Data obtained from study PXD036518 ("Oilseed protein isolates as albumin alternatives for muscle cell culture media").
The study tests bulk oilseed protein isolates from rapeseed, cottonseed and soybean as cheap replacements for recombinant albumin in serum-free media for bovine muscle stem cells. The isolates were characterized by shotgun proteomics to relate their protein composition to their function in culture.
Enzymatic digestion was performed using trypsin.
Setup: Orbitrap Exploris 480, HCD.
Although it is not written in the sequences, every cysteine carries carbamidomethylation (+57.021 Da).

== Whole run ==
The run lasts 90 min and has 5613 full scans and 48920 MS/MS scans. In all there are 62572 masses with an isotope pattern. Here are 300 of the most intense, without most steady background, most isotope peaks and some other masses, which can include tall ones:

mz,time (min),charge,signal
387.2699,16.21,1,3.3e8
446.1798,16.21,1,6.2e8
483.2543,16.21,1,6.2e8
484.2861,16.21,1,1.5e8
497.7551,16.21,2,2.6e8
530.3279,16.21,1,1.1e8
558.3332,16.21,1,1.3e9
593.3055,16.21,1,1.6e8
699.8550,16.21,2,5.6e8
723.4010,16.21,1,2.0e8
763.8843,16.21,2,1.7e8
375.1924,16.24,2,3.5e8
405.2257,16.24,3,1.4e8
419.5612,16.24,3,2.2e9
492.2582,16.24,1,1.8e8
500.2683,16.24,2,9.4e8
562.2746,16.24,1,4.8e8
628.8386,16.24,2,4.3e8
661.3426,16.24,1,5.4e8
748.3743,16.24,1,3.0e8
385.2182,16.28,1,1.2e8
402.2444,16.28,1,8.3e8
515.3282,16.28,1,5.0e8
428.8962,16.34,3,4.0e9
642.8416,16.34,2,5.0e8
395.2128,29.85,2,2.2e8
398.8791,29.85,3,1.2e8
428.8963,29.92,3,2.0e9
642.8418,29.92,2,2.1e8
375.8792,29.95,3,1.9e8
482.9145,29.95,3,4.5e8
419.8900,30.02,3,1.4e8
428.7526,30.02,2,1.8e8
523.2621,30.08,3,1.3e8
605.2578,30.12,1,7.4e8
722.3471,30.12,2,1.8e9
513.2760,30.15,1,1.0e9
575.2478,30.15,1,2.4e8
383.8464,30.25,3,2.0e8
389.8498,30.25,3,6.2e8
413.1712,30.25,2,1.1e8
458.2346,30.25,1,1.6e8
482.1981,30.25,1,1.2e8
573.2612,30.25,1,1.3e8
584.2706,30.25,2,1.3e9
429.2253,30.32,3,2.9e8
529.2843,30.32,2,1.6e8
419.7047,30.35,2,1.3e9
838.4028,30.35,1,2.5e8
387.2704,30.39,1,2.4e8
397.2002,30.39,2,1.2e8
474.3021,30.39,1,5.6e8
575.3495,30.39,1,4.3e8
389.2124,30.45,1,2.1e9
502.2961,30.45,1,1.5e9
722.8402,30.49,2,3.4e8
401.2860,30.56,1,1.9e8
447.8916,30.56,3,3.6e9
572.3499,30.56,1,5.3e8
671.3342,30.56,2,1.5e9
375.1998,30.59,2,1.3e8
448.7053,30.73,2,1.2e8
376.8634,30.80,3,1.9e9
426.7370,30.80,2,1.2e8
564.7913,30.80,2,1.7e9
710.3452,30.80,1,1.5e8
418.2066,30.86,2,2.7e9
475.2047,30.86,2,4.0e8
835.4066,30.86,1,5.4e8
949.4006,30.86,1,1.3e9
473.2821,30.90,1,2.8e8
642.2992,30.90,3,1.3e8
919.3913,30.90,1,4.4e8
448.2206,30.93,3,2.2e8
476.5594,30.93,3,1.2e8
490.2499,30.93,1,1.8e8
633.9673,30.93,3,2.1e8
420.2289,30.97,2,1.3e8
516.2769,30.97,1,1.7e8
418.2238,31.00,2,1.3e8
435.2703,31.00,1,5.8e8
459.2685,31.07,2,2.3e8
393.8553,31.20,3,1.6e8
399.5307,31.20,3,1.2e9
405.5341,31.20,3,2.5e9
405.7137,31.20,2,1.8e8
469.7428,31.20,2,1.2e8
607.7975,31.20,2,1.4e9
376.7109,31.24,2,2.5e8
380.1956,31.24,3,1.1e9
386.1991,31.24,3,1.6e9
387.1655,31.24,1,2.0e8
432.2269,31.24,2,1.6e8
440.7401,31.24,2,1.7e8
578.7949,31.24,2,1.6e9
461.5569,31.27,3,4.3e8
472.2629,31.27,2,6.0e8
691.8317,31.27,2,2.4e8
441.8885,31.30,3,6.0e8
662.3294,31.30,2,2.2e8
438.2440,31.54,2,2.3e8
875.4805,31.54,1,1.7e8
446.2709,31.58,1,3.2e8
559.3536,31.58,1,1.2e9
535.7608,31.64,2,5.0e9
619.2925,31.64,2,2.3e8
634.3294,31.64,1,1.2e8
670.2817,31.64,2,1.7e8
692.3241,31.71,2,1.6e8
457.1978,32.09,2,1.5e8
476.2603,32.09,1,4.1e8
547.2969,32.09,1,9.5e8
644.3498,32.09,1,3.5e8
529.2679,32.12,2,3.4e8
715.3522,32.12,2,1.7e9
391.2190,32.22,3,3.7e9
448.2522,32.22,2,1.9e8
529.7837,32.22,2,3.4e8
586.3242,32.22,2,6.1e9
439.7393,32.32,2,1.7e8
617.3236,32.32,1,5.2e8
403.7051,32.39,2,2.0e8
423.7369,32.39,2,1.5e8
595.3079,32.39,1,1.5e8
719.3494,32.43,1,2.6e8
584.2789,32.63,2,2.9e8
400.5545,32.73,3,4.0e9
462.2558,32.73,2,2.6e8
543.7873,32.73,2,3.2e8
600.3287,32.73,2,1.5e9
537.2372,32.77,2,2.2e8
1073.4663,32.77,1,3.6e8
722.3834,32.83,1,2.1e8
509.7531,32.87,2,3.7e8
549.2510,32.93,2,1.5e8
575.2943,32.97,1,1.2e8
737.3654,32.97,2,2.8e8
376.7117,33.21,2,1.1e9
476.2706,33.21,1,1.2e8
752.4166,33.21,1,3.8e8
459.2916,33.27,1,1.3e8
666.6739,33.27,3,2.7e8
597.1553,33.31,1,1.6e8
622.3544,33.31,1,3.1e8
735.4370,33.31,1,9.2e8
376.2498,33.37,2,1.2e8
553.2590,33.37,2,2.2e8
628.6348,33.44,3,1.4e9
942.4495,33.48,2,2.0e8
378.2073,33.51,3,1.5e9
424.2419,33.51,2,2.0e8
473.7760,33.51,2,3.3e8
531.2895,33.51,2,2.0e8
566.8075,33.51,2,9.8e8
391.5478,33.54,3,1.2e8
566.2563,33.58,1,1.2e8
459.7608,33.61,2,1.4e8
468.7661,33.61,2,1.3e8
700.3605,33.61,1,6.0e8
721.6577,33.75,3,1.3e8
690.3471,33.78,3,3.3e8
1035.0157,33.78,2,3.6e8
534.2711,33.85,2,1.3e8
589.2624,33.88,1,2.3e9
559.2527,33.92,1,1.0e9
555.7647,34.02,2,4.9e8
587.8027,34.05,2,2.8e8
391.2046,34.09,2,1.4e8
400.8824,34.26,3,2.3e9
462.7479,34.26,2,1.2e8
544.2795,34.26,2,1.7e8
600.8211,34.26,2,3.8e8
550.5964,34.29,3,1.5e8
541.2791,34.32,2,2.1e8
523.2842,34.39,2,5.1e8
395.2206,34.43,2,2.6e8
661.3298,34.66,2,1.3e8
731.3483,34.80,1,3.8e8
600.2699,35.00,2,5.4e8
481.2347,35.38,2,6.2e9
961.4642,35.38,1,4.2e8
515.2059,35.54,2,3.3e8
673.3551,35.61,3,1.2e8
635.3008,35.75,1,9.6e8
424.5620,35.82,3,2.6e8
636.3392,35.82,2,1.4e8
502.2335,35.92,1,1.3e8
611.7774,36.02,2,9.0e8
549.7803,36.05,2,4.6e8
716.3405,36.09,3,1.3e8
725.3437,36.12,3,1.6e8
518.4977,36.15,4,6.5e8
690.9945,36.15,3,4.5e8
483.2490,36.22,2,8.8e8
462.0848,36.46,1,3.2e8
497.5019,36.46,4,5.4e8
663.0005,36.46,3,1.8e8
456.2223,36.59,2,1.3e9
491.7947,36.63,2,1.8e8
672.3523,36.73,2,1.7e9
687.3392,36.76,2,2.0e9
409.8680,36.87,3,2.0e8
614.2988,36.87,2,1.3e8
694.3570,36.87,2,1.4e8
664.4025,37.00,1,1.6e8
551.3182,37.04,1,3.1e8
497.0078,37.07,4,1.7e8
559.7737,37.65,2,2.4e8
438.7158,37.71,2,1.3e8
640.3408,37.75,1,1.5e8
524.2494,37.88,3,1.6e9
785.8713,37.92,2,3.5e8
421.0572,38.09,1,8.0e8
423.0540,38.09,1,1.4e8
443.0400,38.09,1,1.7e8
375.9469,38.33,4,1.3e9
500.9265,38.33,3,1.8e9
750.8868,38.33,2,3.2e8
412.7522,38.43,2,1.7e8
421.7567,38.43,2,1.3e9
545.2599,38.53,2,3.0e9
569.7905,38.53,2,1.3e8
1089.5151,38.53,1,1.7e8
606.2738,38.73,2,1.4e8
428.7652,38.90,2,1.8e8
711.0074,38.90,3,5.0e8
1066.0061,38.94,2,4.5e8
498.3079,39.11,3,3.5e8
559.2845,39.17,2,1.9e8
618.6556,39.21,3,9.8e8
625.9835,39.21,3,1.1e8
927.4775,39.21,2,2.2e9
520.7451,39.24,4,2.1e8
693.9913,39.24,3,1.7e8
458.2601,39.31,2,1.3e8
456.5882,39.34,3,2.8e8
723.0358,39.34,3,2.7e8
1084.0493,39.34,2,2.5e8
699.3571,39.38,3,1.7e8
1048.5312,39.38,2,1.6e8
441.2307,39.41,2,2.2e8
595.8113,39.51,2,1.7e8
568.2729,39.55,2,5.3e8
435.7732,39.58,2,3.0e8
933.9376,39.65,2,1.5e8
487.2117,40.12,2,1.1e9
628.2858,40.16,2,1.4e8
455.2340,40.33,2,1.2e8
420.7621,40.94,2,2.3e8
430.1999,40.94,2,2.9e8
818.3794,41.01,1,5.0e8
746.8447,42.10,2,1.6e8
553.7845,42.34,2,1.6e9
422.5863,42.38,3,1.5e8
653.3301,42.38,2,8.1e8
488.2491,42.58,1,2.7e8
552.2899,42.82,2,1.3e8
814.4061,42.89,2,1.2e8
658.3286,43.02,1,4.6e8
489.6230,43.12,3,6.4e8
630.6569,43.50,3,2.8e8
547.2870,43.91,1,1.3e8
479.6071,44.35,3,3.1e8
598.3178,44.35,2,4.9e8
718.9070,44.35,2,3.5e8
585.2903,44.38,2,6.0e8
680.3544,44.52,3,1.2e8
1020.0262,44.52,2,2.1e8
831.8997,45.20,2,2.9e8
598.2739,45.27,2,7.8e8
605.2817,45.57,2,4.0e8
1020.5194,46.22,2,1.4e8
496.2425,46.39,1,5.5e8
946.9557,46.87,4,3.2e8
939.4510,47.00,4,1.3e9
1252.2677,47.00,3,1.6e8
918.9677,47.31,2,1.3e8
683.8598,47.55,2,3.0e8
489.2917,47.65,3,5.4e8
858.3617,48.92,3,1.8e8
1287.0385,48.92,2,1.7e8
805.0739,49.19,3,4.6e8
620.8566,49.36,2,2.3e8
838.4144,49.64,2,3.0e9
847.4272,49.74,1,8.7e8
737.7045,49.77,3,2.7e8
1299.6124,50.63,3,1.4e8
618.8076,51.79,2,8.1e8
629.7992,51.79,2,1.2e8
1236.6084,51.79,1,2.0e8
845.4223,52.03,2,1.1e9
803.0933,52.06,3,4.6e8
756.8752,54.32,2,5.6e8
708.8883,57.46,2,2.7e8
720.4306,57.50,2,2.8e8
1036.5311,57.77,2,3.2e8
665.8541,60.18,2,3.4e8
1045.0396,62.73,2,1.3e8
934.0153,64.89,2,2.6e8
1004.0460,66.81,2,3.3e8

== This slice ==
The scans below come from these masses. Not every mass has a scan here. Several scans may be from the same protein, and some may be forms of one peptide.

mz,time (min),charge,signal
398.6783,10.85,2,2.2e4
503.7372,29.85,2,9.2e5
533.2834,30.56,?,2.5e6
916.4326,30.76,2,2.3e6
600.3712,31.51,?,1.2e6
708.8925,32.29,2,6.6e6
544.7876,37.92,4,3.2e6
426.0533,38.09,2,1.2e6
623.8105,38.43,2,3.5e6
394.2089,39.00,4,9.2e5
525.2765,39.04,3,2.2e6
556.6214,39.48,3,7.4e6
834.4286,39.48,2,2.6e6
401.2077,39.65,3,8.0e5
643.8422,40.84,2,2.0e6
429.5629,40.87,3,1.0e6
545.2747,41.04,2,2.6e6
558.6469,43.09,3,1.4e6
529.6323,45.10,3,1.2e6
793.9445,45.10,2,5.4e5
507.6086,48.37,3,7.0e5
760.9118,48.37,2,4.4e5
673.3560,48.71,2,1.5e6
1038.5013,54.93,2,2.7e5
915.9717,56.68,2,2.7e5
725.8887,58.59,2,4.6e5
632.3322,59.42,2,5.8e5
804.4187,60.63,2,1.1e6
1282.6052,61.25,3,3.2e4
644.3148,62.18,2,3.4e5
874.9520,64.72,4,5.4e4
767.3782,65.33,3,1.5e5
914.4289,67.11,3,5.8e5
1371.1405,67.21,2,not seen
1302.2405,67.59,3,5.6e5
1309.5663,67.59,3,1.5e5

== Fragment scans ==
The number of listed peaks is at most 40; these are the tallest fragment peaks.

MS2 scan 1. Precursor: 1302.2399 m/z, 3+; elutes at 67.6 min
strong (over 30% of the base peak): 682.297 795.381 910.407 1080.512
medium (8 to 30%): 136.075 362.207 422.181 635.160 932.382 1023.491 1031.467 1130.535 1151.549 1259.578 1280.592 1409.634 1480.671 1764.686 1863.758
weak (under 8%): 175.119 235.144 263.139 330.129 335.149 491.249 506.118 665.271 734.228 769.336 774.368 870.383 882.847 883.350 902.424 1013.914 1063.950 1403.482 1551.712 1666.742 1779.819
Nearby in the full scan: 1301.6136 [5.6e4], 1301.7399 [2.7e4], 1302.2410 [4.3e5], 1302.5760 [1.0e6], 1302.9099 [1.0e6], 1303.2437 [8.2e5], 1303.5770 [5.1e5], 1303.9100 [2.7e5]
Assignments: 175.119: y1, 335.149: y2, 422.181: y3, 682.297: y5, 795.381: y6, 910.407: y7, 1023.491: y8, 1080.512: y9, 1151.549: y10, 1280.592: y11, 1409.634: y12, 1480.671: y13, 1551.712: y14, 1666.742: y15, 1779.819: y16, 362.207: b3, 774.368: b7, 902.424: b8, 1031.467: b9, 1130.535: b10, 1259.578: b11, 1764.686: b15, 1863.758: b16, 665.271: y5-17, 235.144: int(VY-28), 263.139: int(VY), 330.129: int(DDV), 491.249: int(YVLD), 506.118: int(CDDD), 136.075: imm. Y
Putative IDs:
#1 FITPEGEQEVECDDDVYVLDAAEEAGIDLPYSCR, firm
Protein: Ferredoxin (P00227)

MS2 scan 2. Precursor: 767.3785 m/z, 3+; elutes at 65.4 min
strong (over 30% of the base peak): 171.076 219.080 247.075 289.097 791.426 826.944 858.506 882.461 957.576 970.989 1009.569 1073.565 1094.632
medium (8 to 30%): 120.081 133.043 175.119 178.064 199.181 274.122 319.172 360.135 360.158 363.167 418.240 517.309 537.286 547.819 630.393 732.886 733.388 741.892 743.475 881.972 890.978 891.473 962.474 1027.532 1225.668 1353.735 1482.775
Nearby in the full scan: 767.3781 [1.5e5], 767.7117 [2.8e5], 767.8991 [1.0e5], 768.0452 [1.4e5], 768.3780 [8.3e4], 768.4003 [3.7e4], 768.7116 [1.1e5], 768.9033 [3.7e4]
Assignments: 175.119: y1, 319.172: y3, 418.240: y4, 517.309: y5, 630.393: y6, 743.475: y7, 858.506: y8, 957.576: y9, 1094.632: y10, 547.819: y10^2, 1225.668: y11, 1353.735: y12, 1482.775: y13, 741.892: y13^2, 791.426: y14^2, 826.944: y15^2, 890.978: y16^2, 970.989: y17^2, 1027.532: y18^2, 247.075: b2, 360.158: b3, 732.886: y13-18^2, 881.972: y16-18^2, 882.461: y16-17^2, 962.474: y17-17^2, 219.080: a2, 274.122: int(IC), 289.097: int(CQ), 360.135: int(CQA), 133.043: imm. C(cam), 733.388: y13-18^2 M+1, 891.473: y16^2 M+1
Putative IDs:
#1 DMICQAVEQMHVDLLVVGSR, firm
Protein: UspA domain-containing protein (HID58_011233, A0ABQ8E099)

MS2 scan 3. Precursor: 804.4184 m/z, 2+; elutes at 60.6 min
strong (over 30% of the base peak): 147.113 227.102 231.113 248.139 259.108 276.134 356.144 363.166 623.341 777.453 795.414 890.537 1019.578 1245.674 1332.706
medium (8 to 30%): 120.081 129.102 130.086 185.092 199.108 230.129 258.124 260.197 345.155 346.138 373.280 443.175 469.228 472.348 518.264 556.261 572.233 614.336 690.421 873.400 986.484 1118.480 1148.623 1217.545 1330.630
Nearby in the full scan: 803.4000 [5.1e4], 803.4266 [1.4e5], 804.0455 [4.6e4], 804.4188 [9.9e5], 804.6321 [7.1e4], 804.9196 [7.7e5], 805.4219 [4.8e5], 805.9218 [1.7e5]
Assignments: 147.113: y1, 260.197: y2, 373.280: y3, 472.348: y4, 690.421: y6, 777.453: y7, 890.537: y8, 1019.578: y9, 1148.623: y10, 1245.674: y11, 623.341: y11^2, 1332.706: y12, 276.134: b2, 363.166: b3, 129.102: y1-18, 130.086: y1-17, 614.336: y11-18^2, 258.124: b2-18, 259.108: b2-17, 345.155: b3-18, 346.138: b3-17, 572.233: b5-17, 1118.480: b10-18, 1217.545: b11-18, 1330.630: b12-18, 248.139: a2, 795.414: parent-18^2, 185.092: int(SP), 199.108: int(PE-28), 227.102: int(PE), 356.144: int(PEE), 443.175: int(SPEE), 469.228: int(PEEI), 556.261: int(PEEIS), 120.081: imm. F
Putative IDs:
#1 QFSPEEISSMVLIK, firm
Protein: Heat shock 70 kDa protein (HID58_095012, A0ABQ7X7M5)

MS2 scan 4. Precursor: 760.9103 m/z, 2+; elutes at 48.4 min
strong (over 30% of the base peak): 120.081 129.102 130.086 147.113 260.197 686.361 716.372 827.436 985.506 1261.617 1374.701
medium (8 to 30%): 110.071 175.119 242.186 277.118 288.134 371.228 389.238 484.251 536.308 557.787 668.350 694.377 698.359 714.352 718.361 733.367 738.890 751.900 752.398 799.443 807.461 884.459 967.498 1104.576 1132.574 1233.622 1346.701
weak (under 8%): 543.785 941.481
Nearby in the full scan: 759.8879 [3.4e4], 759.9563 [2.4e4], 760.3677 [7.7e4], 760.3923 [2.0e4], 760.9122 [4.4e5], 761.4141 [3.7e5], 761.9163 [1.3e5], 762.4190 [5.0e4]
Assignments: 147.113: y1, 260.197: y2, 389.238: y3, 536.308: y4, 694.377: y6, 807.461: y7, 714.352: b6, 827.436: b7, 884.459: b8, 985.506: b9, 1132.574: b10, 1261.617: b11, 1374.701: b12, 129.102: y1-18, 130.086: y1-17, 242.186: y2-18, 371.228: y3-18, 967.498: b9-18, 484.251: b9-18^2, 557.787: b10-18^2, 686.361: a6, 799.443: a7, 1104.576: a10, 1233.622: a11, 1346.701: a12, 751.900: parent-18^2, 752.398: parent-17^2, 277.118: int(FE), 120.081: imm. F
Putative IDs:
#1 TRDNNLLGTFELK, firm
Protein: Heat shock 70 kDa protein (HID58_095012, A0ABQ7X7M5)

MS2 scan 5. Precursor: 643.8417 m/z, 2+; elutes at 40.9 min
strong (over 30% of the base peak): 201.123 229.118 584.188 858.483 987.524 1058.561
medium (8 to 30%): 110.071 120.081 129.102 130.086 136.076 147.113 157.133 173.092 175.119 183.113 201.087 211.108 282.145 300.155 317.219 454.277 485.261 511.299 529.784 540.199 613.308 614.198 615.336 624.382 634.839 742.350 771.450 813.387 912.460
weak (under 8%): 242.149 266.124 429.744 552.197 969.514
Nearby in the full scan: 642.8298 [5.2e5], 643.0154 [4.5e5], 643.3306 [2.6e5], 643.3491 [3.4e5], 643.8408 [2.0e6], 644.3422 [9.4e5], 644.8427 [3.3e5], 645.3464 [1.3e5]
Assignments: 147.113: y1, 317.219: y3, 454.277: y4, 511.299: y5, 624.382: y6, 771.450: y7, 858.483: y8, 429.744: y8^2, 987.524: y9, 1058.561: y10, 529.784: y10^2, 229.118: b2, 300.155: b3, 129.102: y1-18, 130.086: y1-17, 969.514: y9-18, 485.261: y9-18^2, 211.108: b2-18, 282.145: b3-18, 201.123: a2, 634.839: parent-18^2, 173.092: int(AE-28), 201.087: int(AE), 266.124: int(GHA), 110.071: imm. H, 120.081: imm. F
Putative IDs:
#1 EVAESFLGHAVK, firm
Protein: Heat shock 70 kDa protein (HID58_095012, A0ABQ7X7M5)

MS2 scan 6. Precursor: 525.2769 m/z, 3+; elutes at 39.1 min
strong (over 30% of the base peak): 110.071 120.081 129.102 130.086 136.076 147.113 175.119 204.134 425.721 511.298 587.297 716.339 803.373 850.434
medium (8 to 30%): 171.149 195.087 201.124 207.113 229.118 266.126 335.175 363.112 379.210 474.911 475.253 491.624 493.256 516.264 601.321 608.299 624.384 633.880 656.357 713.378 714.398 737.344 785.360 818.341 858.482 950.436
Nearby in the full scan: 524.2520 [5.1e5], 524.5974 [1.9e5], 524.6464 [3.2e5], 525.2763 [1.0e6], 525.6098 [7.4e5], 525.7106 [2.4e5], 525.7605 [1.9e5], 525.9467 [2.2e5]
Compared with scan 5, the neutral mass is about 287.14 Da heavier. Shared peaks include scan 5's y1, y5, y6 and y8. Shifted by that mass: scan 5's b2 to 516.264 (b4 here), b3 to 587.297 (b5 here).
Assignments: 147.113: y1, 511.298: y5, 624.384: y6, 858.482: y8, 516.264: b4, 587.297: b5, 716.339: b6, 803.373: b7, 950.436: b8, 129.102: y1-18, 130.086: y1-17, 713.378: y13-17^2, 785.360: b7-18, 195.087: int(GH), 201.124: int(EV-28), 229.118: int(EV), 266.126: int(GHA), 379.210: int(LGHA), 110.071: imm. H, 120.081: imm. F
Putative IDs:
#1 MREVAESFLGHAVK, firm
Protein: Heat shock 70 kDa protein (HID58_095012, A0ABQ7X7M5)

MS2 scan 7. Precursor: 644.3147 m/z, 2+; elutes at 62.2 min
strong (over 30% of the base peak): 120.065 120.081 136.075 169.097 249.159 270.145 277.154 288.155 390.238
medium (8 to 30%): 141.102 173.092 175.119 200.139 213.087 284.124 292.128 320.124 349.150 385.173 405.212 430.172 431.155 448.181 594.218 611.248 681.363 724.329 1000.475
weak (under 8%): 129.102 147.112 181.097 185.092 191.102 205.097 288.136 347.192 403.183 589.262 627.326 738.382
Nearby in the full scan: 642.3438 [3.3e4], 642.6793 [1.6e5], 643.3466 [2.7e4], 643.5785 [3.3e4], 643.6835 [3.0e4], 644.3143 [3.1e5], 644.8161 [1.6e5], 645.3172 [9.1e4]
Assignments: 120.065: y1, 191.102: y2, 288.155: y3, 403.183: y4, 277.154: b2, 390.238: b3, 681.363: b5, 738.382: b6, 1000.475: b8, 173.092: y2-18, 270.145: y3-18, 385.173: y4-18, 589.262: y6-18, 249.159: a2, 141.102: int(PA-28), 169.097: int(PA), 185.092: int(DP-28), 205.097: int(GF), 213.087: int(DP), 284.124: int(DPA), 292.128: int(YQ), 320.124: int(GFD), 349.150: int(YQG), 405.212: int(LYQ), 448.181: int(QGFD), 120.081: imm. F, 136.075: imm. Y
Putative IDs:
#1 LYLYQGFDPAT, firm
Protein: Vacuolar-processing enzyme (P49045, Glycine max)

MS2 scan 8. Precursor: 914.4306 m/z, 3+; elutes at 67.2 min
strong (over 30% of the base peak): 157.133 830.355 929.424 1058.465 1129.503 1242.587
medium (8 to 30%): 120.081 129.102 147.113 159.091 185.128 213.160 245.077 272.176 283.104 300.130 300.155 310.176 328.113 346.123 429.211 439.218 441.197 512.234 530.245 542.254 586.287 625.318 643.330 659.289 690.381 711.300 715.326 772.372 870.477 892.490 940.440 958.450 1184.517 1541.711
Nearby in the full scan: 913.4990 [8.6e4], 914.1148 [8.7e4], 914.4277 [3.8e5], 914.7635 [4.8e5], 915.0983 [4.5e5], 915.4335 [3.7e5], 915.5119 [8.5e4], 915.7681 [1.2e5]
Assignments: 147.113: y1, 310.176: y2, 439.218: y3, 586.287: y4, 715.326: y5, 830.355: y6, 929.424: y7, 1058.465: y8, 1129.503: y9, 1242.587: y10, 1541.711: y13, 185.128: b2, 300.155: b3, 530.245: b5, 643.330: b6, 772.372: b7, 958.450: b8, 129.102: y1-18, 512.234: b5-18, 625.318: b6-18, 940.440: b8-18, 157.133: a2, 245.077: int(DE), 300.130: int(GNQ), 328.113: int(DET-18), 346.123: int(DET), 429.211: int(IEW), 120.081: imm. F, 159.091: imm. W
Putative IDs:
#1 AIDETIEWIEGNQLAEVDEFEYK, firm
Protein: Heat shock 70 kDa protein (HID58_095012, A0ABQ7X7M5)

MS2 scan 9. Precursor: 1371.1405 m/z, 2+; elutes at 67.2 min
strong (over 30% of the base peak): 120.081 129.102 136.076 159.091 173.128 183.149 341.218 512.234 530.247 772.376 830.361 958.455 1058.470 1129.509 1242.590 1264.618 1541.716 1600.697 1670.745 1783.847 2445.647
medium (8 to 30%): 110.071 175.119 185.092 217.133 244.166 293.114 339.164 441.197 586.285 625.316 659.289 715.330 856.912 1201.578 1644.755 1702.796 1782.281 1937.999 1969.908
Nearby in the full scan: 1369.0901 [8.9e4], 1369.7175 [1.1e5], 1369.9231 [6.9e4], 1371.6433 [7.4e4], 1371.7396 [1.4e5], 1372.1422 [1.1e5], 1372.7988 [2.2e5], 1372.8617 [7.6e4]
The same neutral mass as scan 8, at another charge and at about the same time. Shared peaks include that scan's b8, y4, y5, y6, y8, y9, y10 and y13.
Assignments: 586.285: y4, 715.330: y5, 830.361: y6, 1058.470: y8, 1129.509: y9, 1242.590: y10, 1541.716: y13, 1670.745: y14, 1783.847: y15, 1969.908: y16, 530.247: b5, 772.376: b7, 958.455: b8, 129.102: y1-18, 512.234: b5-18, 625.316: b6-18, 293.114: int(EY), 120.081: imm. F, 136.076: imm. Y, 159.091: imm. W
Putative IDs:
#1 AIDETIEWIEGNQLAEVDEFEYK, firm
Protein: Heat shock 70 kDa protein (HID58_095012, A0ABQ7X7M5)

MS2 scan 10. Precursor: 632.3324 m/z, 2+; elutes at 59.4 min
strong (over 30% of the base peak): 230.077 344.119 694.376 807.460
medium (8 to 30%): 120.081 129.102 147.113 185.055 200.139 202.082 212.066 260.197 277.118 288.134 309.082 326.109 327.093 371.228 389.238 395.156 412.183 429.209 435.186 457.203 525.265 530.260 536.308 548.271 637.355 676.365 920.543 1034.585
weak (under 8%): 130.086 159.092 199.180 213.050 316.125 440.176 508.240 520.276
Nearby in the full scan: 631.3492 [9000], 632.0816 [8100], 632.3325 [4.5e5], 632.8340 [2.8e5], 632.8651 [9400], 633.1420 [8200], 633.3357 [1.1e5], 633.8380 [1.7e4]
Relative to scan 4, the neutral mass is about 257.16 Da lighter. Recurring here: scan 4's y1, y2, y3, y4, y6 and y7. Moved by the same mass: that scan's b6 to 457.203 (b4 here).
Assignments: 147.113: y1, 260.197: y2, 389.238: y3, 536.308: y4, 637.355: y5, 694.376: y6, 807.460: y7, 920.543: y8, 1034.585: y9, 230.077: b2, 344.119: b3, 457.203: b4, 129.102: y1-18, 130.086: y1-17, 371.228: y3-18, 676.365: y6-18, 212.066: b2-18, 213.050: b2-17, 326.109: b3-18, 327.093: b3-17, 440.176: b4-17, 202.082: a2, 316.125: a3, 429.209: a4, 277.118: int(FE), 435.186: int(GTFE), 120.081: imm. F
Putative IDs:
#1 DNNLLGTFELK, firm
Protein: Heat shock 70 kDa protein (HID58_095012, A0ABQ7X7M5)

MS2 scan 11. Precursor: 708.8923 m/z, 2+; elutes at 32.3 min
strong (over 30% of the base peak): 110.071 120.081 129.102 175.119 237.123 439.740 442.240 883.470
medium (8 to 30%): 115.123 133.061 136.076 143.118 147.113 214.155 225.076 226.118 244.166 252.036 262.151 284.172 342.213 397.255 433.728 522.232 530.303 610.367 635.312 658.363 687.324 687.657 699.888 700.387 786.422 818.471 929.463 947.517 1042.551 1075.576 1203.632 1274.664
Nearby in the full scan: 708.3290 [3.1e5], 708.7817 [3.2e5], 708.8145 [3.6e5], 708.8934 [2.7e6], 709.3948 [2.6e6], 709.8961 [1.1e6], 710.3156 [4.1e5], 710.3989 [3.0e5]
Assignments: 175.119: y1, 262.151: y2, 818.471: y8, 947.517: y9, 1075.576: y10, 1203.632: y11, 1274.664: y12, 214.155: b2, 342.213: b3, 929.463: b9, 1042.551: b10, 115.123: a1, 699.888: parent-18^2, 700.387: parent-17^2
Putative IDs:
#1 K(+14.02)AQQETSAALLSR, good
Protein: UspA domain-containing protein (HID58_011233, A0ABQ8E099)

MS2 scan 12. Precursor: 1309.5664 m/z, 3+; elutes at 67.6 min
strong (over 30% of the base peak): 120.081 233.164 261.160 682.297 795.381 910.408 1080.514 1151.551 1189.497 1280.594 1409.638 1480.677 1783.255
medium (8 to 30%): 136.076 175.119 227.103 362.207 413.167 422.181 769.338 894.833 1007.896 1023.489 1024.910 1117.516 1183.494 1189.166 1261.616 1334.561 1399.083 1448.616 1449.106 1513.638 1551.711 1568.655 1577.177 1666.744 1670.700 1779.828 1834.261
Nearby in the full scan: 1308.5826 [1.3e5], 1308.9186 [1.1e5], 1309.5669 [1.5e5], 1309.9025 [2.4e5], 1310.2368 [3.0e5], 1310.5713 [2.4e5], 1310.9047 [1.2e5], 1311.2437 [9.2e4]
Against scan 1, the neutral mass is about 21.98 Da heavier. Recurring here: that scan's y9, y10, y11, y12, y13, y14, y15 and y16.
Assignments: 175.119: y1, 422.181: y3, 682.297: y5, 795.381: y6, 910.408: y7, 1023.489: y8, 1080.514: y9, 1151.551: y10, 1280.594: y11, 1409.638: y12, 1480.677: y13, 1551.711: y14, 1666.744: y15, 1779.828: y16, 1334.561: y23^2, 1399.083: y24^2, 1448.616: y25^2, 1577.177: y27^2, 1783.255: y31^2, 1189.166: y31^3, 261.160: b2, 362.207: b3, 1568.655: y27-17^2, 233.164: a2, 227.103: int(PE), 413.167: int(PEGE), 120.081: imm. F, 136.076: imm. Y, 1189.497: y31^3 M+1, 1449.106: y25^2 M+1
Putative IDs:
#1 FITPEGEQEVECDDDVYVLDAAEEAGIDLPYSCR, carrying a sodium ion in place of a proton (+21.982 Da) at an undetermined site, good
Protein: Ferredoxin (P00227)

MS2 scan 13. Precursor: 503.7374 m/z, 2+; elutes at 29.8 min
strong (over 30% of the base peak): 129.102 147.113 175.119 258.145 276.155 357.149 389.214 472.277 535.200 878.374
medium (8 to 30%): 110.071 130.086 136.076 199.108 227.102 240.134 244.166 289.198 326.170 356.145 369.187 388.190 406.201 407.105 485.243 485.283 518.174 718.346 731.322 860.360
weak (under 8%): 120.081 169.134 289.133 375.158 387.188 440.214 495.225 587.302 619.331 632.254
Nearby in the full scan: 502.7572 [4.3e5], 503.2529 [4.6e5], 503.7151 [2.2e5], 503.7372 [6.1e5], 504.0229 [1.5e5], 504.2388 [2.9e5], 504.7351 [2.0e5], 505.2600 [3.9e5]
Assignments: 147.113: y1, 276.155: y2, 472.277: y4, 587.302: y5, 718.346: y6, 878.374: y7, 289.133: b2, 535.200: b4, 632.254: b5, 731.322: b6, 860.360: b7, 129.102: y1-18, 130.086: y1-17, 258.145: y2-18, 518.174: b4-17, 495.225: parent-17^2, 326.170: int(PVE), 407.105: int(CMD)
Putative IDs:
#1 KCMDPVEK, firm
Protein: Heat shock 70 kDa protein (HID58_095012, A0ABQ7X7M5)

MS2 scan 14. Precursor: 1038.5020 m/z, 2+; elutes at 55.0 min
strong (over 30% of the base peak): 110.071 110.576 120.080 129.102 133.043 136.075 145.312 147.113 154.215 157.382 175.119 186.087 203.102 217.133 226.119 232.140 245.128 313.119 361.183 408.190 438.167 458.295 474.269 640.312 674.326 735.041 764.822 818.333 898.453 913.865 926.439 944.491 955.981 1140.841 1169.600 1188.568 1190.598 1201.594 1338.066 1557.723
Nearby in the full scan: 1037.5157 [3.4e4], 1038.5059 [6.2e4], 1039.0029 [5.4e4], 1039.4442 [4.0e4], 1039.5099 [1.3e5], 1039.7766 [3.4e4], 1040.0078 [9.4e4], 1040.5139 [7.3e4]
Assignments: no assignments
Putative IDs: none found

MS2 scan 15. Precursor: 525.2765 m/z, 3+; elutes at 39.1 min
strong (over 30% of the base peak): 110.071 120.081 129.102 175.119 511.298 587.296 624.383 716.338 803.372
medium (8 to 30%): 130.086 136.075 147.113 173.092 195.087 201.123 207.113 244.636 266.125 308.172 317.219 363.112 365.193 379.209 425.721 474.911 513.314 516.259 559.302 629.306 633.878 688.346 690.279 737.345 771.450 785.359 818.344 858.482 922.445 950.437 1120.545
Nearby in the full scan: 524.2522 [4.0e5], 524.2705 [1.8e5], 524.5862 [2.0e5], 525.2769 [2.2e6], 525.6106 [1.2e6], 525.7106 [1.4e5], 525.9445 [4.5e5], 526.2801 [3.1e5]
Same precursor as scan 6 and at about the same time. The peaks in common include scan 6's b5, b6, b7, b8, y1, y5, y6 and y8.
Assignments: 147.113: y1, 317.219: y3, 511.298: y5, 624.383: y6, 771.450: y7, 858.482: y8, 516.259: b4, 587.296: b5, 716.338: b6, 803.372: b7, 950.437: b8, 1120.545: b10, 629.306: b11^2, 129.102: y1-18, 130.086: y1-17, 785.359: b7-18, 559.302: a5, 688.346: a6, 922.445: a8, 195.087: int(GH), 266.125: int(GHA), 308.172: int(LGH), 365.193: int(GHAV), 379.209: int(LGHA), 110.071: imm. H, 120.081: imm. F
Putative IDs:
#1 MREVAESFLGHAVK, firm
Protein: Heat shock 70 kDa protein (HID58_095012, A0ABQ7X7M5)

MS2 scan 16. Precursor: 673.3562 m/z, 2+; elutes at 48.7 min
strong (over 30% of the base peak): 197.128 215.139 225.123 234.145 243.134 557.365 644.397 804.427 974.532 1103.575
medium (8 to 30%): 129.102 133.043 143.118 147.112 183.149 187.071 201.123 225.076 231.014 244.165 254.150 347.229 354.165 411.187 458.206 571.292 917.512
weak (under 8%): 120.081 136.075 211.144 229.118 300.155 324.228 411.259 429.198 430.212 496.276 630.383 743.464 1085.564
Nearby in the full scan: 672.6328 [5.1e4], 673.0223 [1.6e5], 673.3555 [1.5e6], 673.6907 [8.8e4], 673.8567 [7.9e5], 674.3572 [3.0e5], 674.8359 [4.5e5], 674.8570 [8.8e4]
Assignments: 147.112: y1, 234.145: y2, 347.229: y3, 557.365: y5, 644.397: y6, 804.427: y7, 917.512: y8, 974.532: y9, 1103.575: y10, 243.134: b2, 429.198: b4, 129.102: y1-18, 1085.564: y10-18, 225.123: b2-18, 354.165: b3-18, 411.187: b4-18, 215.139: a2, 183.149: int(PI-28), 187.071: int(EG), 201.123: int(IS), 211.144: int(PI), 300.155: int(LEG), 324.228: int(PII), 411.259: int(SPII), 458.206: int(ICSP), 133.043: imm. C(cam)
Putative IDs:
#1 ELEGICSPIISK, firm
Protein: Heat shock 70 kDa protein (HID58_095012, A0ABQ7X7M5)

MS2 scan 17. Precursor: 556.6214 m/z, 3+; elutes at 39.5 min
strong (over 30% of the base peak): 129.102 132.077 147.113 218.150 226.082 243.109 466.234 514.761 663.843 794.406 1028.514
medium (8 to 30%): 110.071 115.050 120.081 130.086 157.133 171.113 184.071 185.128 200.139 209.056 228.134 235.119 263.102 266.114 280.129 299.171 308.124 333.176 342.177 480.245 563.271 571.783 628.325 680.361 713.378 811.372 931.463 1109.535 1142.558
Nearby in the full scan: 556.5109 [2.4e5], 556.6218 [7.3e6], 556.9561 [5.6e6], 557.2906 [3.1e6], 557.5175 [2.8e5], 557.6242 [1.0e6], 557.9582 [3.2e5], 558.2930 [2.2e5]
Assignments: 147.113: y1, 218.150: y2, 333.176: y3, 480.245: y4, 680.361: y6, 794.406: y7, 931.463: y8, 466.234: y8^2, 1028.514: y9, 514.761: y9^2, 1142.558: y10, 571.783: y10^2, 628.325: y11^2, 663.843: y12^2, 713.378: y13^2, 243.109: b2, 342.177: b3, 129.102: y1-18, 130.086: y1-17, 200.139: y2-18, 563.271: y10-17^2, 226.082: b2-17, 157.133: int(AL-28), 171.113: int(VA), 185.128: int(AL), 228.134: int(QV), 235.119: int(PH), 263.102: int(FD), 299.171: int(QVA), 110.071: imm. H, 120.081: imm. F
Putative IDs:
#1 NQVALNPHNTVFDAK, firm
Protein: Heat shock 70 kDa protein (HID58_095012, A0ABQ7X7M5)

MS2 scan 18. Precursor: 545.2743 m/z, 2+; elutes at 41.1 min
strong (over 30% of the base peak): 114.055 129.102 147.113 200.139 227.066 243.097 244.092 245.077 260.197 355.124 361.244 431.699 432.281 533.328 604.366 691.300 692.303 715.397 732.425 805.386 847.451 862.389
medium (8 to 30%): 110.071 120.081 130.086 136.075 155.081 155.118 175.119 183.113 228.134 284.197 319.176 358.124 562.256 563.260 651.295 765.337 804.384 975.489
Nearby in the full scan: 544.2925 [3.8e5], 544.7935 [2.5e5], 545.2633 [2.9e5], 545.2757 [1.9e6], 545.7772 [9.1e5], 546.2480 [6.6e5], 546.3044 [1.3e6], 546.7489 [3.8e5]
Assignments: 147.113: y1, 260.197: y2, 361.244: y3, 432.281: y4, 533.328: y5, 604.366: y6, 732.425: y7, 847.451: y8, 114.055: b1, 243.097: b2, 358.124: b3, 129.102: y1-18, 130.086: y1-17, 715.397: y7-17, 227.066: int(ED-18), 244.092: int(DQ), 245.077: int(ED)
Putative IDs:
#1 (+42.01)-AEDQATATLK, firm
Protein: UspA domain-containing protein (HID58_011233, A0ABQ8E099)
Another precursor seems to contribute: LGIIEDASNR [z=2] - 175.119: y1, 284.197: b3, 562.256: y5, 691.300: y6, 804.384: y7

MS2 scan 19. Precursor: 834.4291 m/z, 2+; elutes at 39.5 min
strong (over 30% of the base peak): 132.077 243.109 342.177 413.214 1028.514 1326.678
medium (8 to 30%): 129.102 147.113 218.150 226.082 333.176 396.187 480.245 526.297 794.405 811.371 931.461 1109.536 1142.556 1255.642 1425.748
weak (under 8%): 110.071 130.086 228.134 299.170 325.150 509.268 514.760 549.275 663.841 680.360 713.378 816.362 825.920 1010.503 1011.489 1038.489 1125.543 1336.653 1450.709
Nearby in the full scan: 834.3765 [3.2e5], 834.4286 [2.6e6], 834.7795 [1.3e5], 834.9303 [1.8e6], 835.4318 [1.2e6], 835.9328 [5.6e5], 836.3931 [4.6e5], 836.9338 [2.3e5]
Same neutral mass as scan 17, at another charge and at about the same time. The peaks in common include that scan's y6, y7, y8, y9, y9^2, y10, y12^2 and y13^2.
Assignments: 147.113: y1, 218.150: y2, 333.176: y3, 480.245: y4, 680.360: y6, 794.405: y7, 931.461: y8, 1028.514: y9, 514.760: y9^2, 1142.556: y10, 1255.642: y11, 1326.678: y12, 663.841: y12^2, 1425.748: y13, 713.378: y13^2, 243.109: b2, 342.177: b3, 413.214: b4, 526.297: b5, 1450.709: b13, 129.102: y1-18, 130.086: y1-17, 1010.503: y9-18, 1011.489: y9-17, 226.082: b2-17, 325.150: b3-17, 396.187: b4-17, 509.268: b5-17, 825.920: parent-17^2, 228.134: int(QV), 299.170: int(QVA), 549.275: int(PHNTV), 110.071: imm. H
Putative IDs:
#1 NQVALNPHNTVFDAK, firm
Protein: Heat shock 70 kDa protein (HID58_095012, A0ABQ7X7M5)

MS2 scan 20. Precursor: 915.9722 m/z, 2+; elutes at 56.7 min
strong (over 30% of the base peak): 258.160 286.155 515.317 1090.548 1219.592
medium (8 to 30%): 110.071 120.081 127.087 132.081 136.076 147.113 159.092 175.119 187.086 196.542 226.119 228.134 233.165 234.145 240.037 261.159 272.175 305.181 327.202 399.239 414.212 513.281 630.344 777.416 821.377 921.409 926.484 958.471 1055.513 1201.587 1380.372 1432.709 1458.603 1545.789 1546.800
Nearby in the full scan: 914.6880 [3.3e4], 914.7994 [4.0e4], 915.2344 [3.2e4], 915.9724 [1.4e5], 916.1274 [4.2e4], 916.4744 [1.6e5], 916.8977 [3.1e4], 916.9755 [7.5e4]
Assignments: 147.113: y1, 234.145: y2, 305.181: y3, 515.317: y5, 630.344: y6, 777.416: y7, 1090.548: y10, 1219.592: y11, 1432.709: y13, 1545.789: y14, 286.155: b2, 399.239: b3, 513.281: b4, 1201.587: b10, 258.160: a2, 228.134: int(LN), 327.202: int(LNV), 414.212: int(WLN), 120.081: imm. F, 159.092: imm. W, 1546.800: y14 M+1
Putative IDs:
#1 VWLNVEGQQFDPIASK, firm
Protein: glutathione transferase (BnaAnng37730D, A0A078JVB3)

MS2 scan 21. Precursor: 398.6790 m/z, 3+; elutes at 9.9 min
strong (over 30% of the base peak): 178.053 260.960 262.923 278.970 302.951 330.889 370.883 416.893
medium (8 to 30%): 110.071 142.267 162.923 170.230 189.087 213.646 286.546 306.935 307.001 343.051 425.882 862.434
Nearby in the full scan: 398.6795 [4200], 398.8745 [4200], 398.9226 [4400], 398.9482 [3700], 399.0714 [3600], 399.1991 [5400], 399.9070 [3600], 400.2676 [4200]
Assignments: no assignments
Putative IDs: no reliable match

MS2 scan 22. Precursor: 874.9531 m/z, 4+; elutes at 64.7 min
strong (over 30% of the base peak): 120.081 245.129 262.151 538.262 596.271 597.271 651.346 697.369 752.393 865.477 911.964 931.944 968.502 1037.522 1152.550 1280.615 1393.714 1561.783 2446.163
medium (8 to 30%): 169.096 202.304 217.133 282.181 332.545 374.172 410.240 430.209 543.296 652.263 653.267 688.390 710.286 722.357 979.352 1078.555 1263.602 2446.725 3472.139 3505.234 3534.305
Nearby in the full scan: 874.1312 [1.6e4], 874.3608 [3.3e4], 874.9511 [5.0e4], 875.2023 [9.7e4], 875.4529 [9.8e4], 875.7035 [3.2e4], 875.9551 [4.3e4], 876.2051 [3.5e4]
Assignments: 262.151: y2, 538.262: y4, 651.346: y5, 752.393: y6, 865.477: y7, 1037.522: y9, 1152.550: y10, 1280.615: y11, 1561.783: y14, 722.357: b7, 1393.714: b13, 697.369: b13^2, 911.964: b17^2, 968.502: b18^2, 374.172: y3-17, 169.096: int(PA), 217.133: int(PF-28), 245.129: int(PF), 282.181: int(IPA), 410.240: int(QIPA), 430.209: int(PFGQ), 120.081: imm. F
Putative IDs:
#1 AGAHKQEPFLSLNPFGQIPALQDGDLTLFESR, good
Protein: glutathione transferase (BnaAnng37730D, A0A078JVB3)

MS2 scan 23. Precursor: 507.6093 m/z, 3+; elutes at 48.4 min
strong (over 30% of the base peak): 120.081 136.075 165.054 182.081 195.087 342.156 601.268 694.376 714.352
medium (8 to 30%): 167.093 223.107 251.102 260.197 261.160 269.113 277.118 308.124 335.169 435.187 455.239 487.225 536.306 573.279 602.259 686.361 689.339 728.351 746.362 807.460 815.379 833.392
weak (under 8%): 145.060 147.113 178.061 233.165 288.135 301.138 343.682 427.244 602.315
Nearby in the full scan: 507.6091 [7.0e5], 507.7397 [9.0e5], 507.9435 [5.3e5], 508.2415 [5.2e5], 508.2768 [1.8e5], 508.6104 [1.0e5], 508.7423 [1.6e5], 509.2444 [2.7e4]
Same neutral mass as scan 4, in a different charge state and at about the same time. The peaks in common include scan 4's b6, y1, y2, y4, y6 and y7.
Assignments: 147.113: y1, 260.197: y2, 536.306: y4, 694.376: y6, 807.460: y7, 487.225: b4, 601.268: b5, 301.138: b5^2, 714.352: b6, 686.361: a6, 435.187: int(GTFE), 120.081: imm. F
Putative IDs:
#1 TRDNNLLGTFELK, firm
Protein: Heat shock 70 kDa protein (HID58_095012, A0ABQ7X7M5)

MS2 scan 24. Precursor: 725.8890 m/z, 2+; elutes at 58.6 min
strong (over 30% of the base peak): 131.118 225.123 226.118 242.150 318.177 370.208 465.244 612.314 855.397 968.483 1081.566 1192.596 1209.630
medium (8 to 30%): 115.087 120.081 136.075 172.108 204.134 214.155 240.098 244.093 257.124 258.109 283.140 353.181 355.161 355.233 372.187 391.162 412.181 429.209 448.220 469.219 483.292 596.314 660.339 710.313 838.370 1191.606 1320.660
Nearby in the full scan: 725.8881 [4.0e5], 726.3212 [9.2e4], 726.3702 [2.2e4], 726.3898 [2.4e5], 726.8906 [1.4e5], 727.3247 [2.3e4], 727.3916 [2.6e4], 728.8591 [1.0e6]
Assignments: 204.134: y2, 318.177: y3, 465.244: y4, 612.314: y5, 855.397: y7, 968.483: y8, 1081.566: y9, 1209.630: y10, 242.150: b2, 370.208: b3, 483.292: b4, 448.220: y4-17, 710.313: y6-17, 838.370: y7-17, 1191.606: y10-18, 1192.596: y10-17, 596.314: y10-18^2, 1320.660: y11-17, 660.339: y11-18^2, 225.123: b2-17, 353.181: b3-17, 214.155: a2, 244.093: int(QD), 257.124: int(QQ), 355.233: int(QLL), 391.162: int(QDF), 120.081: imm. F
Putative IDs:
#1 IQQLLQDFFNGK, firm
Protein: Heat shock 70 kDa protein (HID58_095012, A0ABQ7X7M5)

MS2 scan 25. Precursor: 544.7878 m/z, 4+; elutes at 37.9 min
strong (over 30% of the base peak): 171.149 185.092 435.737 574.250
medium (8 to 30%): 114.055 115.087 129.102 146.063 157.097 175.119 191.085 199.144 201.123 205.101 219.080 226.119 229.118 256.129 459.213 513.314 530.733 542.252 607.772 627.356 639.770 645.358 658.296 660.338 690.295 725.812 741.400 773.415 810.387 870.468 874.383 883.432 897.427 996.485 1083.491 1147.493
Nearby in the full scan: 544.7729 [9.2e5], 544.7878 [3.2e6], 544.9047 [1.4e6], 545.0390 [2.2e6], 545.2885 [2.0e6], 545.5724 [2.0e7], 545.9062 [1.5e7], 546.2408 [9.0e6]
Assignments: 810.387: y6, 897.427: y7, 996.485: y8, 199.144: b2, 129.102: y1-18, 171.149: a2
Putative IDs:
#1 VVSGPGDKPMIVVSYKNEEK, tentative
Protein: Heat shock 70 kDa protein (HID58_095012, A0ABQ7X7M5), if the peptide is right

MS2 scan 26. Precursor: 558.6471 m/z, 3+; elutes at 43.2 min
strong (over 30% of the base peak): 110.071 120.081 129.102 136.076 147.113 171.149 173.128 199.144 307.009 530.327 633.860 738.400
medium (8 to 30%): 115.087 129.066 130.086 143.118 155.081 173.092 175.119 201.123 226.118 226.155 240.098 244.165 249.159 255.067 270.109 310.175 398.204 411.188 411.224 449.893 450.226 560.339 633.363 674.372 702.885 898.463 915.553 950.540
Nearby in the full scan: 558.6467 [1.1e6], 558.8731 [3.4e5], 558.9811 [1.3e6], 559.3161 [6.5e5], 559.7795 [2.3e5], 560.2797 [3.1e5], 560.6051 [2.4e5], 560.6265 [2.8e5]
Assignments: 147.113: y1, 310.175: y2, 411.224: y3, 950.540: y8, 674.372: y12^2, 702.885: y13^2, 738.400: y14^2, 199.144: b2, 129.102: y1-18, 130.086: y1-17, 171.149: a2, 226.118: int(AGP), 270.109: int(PGD), 398.204: int(PGDK), 136.076: imm. Y
Putative IDs:
#1 VVAGPGDKPMIVVTYK, good
Protein: a variant or close relative of Heat shock 70 kDa protein (HID58_095012, A0ABQ7X7M5)

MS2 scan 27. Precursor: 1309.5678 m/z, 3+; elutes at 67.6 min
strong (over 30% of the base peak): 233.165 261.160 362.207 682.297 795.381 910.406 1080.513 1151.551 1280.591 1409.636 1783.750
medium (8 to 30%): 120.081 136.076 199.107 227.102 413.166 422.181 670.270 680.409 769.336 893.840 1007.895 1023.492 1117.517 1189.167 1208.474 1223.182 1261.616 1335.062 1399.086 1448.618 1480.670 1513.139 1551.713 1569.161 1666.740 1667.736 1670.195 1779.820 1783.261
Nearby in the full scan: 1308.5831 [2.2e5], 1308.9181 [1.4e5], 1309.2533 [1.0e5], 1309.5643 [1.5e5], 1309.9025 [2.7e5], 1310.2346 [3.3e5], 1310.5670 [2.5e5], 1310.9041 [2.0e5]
The same precursor as scan 12 and at about the same time. A modification may sit on another residue here, which would move the fragments between the two sites. Shared peaks include scan 12's y13, y14, y15, y16, y24^2, y25^2, y31^2 and y31^3.
Assignments: 422.181: y3, 682.297: y5, 795.381: y6, 910.406: y7, 1023.492: y8, 1080.513: y9, 1151.551: y10, 1280.591: y11, 1409.636: y12, 1480.670: y13, 1551.713: y14, 1666.740: y15, 1779.820: y16, 1399.086: y24^2, 1448.618: y25^2, 1513.139: y26^2, 1670.195: y29^2, 1783.261: y31^2, 1189.167: y31^3, 261.160: b2, 362.207: b3, 233.165: a2, 199.107: int(TP), 227.102: int(PE), 413.166: int(PEGE), 670.270: int(PEGEQE), 120.081: imm. F, 136.076: imm. Y, 1667.736: y15 M+1, 1783.750: y31^2 M+1
Putative IDs:
#1 FITPEGEQEVECDDDVYVLDAAEEAGIDLPYSCR with a sodium ion in place of a proton (+21.982 Da) (unlocalised), good
Protein: Ferredoxin (P00227)

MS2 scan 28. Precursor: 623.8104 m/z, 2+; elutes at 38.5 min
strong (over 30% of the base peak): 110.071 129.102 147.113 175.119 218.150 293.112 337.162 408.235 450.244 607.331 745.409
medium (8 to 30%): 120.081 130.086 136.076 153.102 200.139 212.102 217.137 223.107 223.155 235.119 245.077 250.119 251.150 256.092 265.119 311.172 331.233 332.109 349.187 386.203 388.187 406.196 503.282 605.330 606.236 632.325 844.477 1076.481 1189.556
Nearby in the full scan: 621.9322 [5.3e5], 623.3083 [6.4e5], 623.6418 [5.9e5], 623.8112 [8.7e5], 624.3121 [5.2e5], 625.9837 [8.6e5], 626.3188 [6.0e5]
Assignments: 147.113: y1, 503.282: y4, 632.325: y5, 745.409: y6, 844.477: y7, 129.102: y1-18, 130.086: y1-17, 386.203: y3-18, 256.092: b3-18
Putative IDs:
#1 ASDEVLEVEQK, firm
Protein: hypothetical protein (DARMORV10_A08P30190.1, A0A817AEY6)

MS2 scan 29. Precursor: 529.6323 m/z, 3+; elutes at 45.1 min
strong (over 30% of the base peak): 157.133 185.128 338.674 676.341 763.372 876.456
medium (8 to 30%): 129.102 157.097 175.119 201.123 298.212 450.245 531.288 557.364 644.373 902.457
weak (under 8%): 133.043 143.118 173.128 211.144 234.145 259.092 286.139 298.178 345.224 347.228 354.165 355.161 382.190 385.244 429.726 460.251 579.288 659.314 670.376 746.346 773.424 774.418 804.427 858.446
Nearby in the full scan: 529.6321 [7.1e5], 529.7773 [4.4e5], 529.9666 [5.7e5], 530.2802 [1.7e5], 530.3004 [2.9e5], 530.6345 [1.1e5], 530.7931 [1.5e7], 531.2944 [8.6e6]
Compared with scan 16, the neutral mass is about 241.18 Da heavier. The peaks in common include that scan's y2, y3, y5 and y7. Shifted by that mass: scan 16's b4 to 670.376 (b6 here).
Assignments: 234.145: y2, 347.228: y3, 557.364: y5, 804.427: y7, 670.376: b6, 129.102: y1-18, 298.178: b5-18^2, 133.043: imm. C(cam)
Putative IDs:
#1 LKELEGICSPIISK, good
Protein: Heat shock 70 kDa protein (HID58_095012, A0ABQ7X7M5)

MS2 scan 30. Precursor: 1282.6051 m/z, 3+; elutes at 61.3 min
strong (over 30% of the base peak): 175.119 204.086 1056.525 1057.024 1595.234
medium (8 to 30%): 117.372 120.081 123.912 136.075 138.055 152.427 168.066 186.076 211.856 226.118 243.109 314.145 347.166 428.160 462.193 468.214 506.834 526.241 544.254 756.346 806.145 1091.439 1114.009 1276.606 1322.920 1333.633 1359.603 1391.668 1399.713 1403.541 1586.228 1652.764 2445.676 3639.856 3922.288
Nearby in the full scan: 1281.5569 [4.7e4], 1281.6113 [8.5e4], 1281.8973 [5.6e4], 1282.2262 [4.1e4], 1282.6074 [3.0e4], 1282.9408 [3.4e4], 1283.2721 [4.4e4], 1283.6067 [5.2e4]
Assignments: no assignments
Putative IDs: unassigned

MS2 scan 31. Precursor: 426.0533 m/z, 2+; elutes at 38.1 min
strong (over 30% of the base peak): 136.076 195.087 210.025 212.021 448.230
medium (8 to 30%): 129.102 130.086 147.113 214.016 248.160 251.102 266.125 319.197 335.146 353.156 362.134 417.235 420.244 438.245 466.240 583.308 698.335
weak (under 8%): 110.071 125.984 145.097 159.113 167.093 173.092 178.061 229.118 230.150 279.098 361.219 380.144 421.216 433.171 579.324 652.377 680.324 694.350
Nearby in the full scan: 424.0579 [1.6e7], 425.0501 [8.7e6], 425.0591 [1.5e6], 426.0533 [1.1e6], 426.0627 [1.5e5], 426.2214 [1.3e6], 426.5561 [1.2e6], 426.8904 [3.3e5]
Assignments: no assignments
Putative IDs: unknown
Seems to contain ions of: GHASLLDYTATK [z=3] - 147.113: y1, 195.087: b2, 248.160: y2, 266.125: b3, 319.197: y3, 353.156: b4, 420.244: y4, 466.240: b5, 579.324: b6, 583.308: y5, 694.350: b7, 698.335: y6

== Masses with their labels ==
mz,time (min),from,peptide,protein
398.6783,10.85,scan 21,no label,-
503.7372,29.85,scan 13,KCMDPVEK,Heat shock 70 kDa protein (A0ABQ7X7M5)
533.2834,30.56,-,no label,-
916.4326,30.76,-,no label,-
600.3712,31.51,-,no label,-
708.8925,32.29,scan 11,K(+14.02)AQQETSAALLSR,UspA domain-containing protein (A0ABQ8E099)
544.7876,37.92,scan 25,VVSGPGDKPMIVVSYKNEEK (uncertain),"Heat shock 70 kDa protein (A0ABQ7X7M5), if the peptide is right"
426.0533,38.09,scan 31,no label,-
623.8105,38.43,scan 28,ASDEVLEVEQK,hypothetical protein (A0A817AEY6)
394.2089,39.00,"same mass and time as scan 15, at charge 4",MREVAESFLGHAVK,Heat shock 70 kDa protein (A0ABQ7X7M5)
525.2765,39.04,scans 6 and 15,MREVAESFLGHAVK,Heat shock 70 kDa protein (A0ABQ7X7M5)
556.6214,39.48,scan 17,NQVALNPHNTVFDAK,Heat shock 70 kDa protein (A0ABQ7X7M5)
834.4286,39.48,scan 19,NQVALNPHNTVFDAK,Heat shock 70 kDa protein (A0ABQ7X7M5)
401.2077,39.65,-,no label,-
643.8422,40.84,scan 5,EVAESFLGHAVK,Heat shock 70 kDa protein (A0ABQ7X7M5)
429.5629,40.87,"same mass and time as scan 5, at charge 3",EVAESFLGHAVK,Heat shock 70 kDa protein (A0ABQ7X7M5)
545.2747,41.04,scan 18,(+42.01)-AEDQATATLK,UspA domain-containing protein (A0ABQ8E099)
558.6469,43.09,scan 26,VVAGPGDKPMIVVTYK,a variant or close relative of Heat shock 70 kDa protein (A0ABQ7X7M5)
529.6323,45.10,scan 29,LKELEGICSPIISK,Heat shock 70 kDa protein (A0ABQ7X7M5)
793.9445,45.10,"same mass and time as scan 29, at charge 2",LKELEGICSPIISK,Heat shock 70 kDa protein (A0ABQ7X7M5)
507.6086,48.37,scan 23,TRDNNLLGTFELK,Heat shock 70 kDa protein (A0ABQ7X7M5)
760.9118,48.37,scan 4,TRDNNLLGTFELK,Heat shock 70 kDa protein (A0ABQ7X7M5)
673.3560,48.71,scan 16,ELEGICSPIISK,Heat shock 70 kDa protein (A0ABQ7X7M5)
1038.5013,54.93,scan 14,no label,-
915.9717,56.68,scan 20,VWLNVEGQQFDPIASK,glutathione transferase (A0A078JVB3)
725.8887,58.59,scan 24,IQQLLQDFFNGK,Heat shock 70 kDa protein (A0ABQ7X7M5)
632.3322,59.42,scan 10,DNNLLGTFELK,Heat shock 70 kDa protein (A0ABQ7X7M5)
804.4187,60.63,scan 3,QFSPEEISSMVLIK,Heat shock 70 kDa protein (A0ABQ7X7M5)
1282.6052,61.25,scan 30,no label,-
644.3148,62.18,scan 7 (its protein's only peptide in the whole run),LYLYQGFDPAT,Vacuolar-processing enzyme (P49045) (rests on one peptide)
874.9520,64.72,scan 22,AGAHKQEPFLSLNPFGQIPALQDGDLTLFESR,glutathione transferase (A0A078JVB3)
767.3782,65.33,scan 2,DMICQAVEQMHVDLLVVGSR,UspA domain-containing protein (A0ABQ8E099)
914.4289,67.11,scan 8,AIDETIEWIEGNQLAEVDEFEYK,Heat shock 70 kDa protein (A0ABQ7X7M5)
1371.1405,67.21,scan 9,AIDETIEWIEGNQLAEVDEFEYK,Heat shock 70 kDa protein (A0ABQ7X7M5)
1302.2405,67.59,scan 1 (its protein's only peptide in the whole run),FITPEGEQEVECDDDVYVLDAAEEAGIDLPYSCR,Ferredoxin (P00227) (rests on one peptide)
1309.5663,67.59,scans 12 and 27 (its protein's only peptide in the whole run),"FITPEGEQEVECDDDVYVLDAAEEAGIDLPYSCR, carrying a sodium ion in place of a proton (+21.982 Da) at an undetermined site",Ferredoxin (P00227) (rests on one peptide)

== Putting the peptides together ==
- Scans 2, 11 and 18: 3 peptides of UspA domain-containing protein (HID58_011233, A0ABQ8E099). These scans cover residues 2-11, 112-124 and 147-166 of its 202 residues.
- Scans 3, 4, 5, 6, 8, 9, 10, 13, 15, 16, 17, 19, 23, 24, 26 and 29: 12 peptides of Heat shock 70 kDa protein (HID58_095012, A0ABQ7X7M5) or of its close relatives. Scan 25 may belong here too.
- Scans 20 and 22: 2 peptides of glutathione transferase (BnaAnng37730D, A0A078JVB3). These scans cover residues 87-118 and 149-164 of its 264 residues.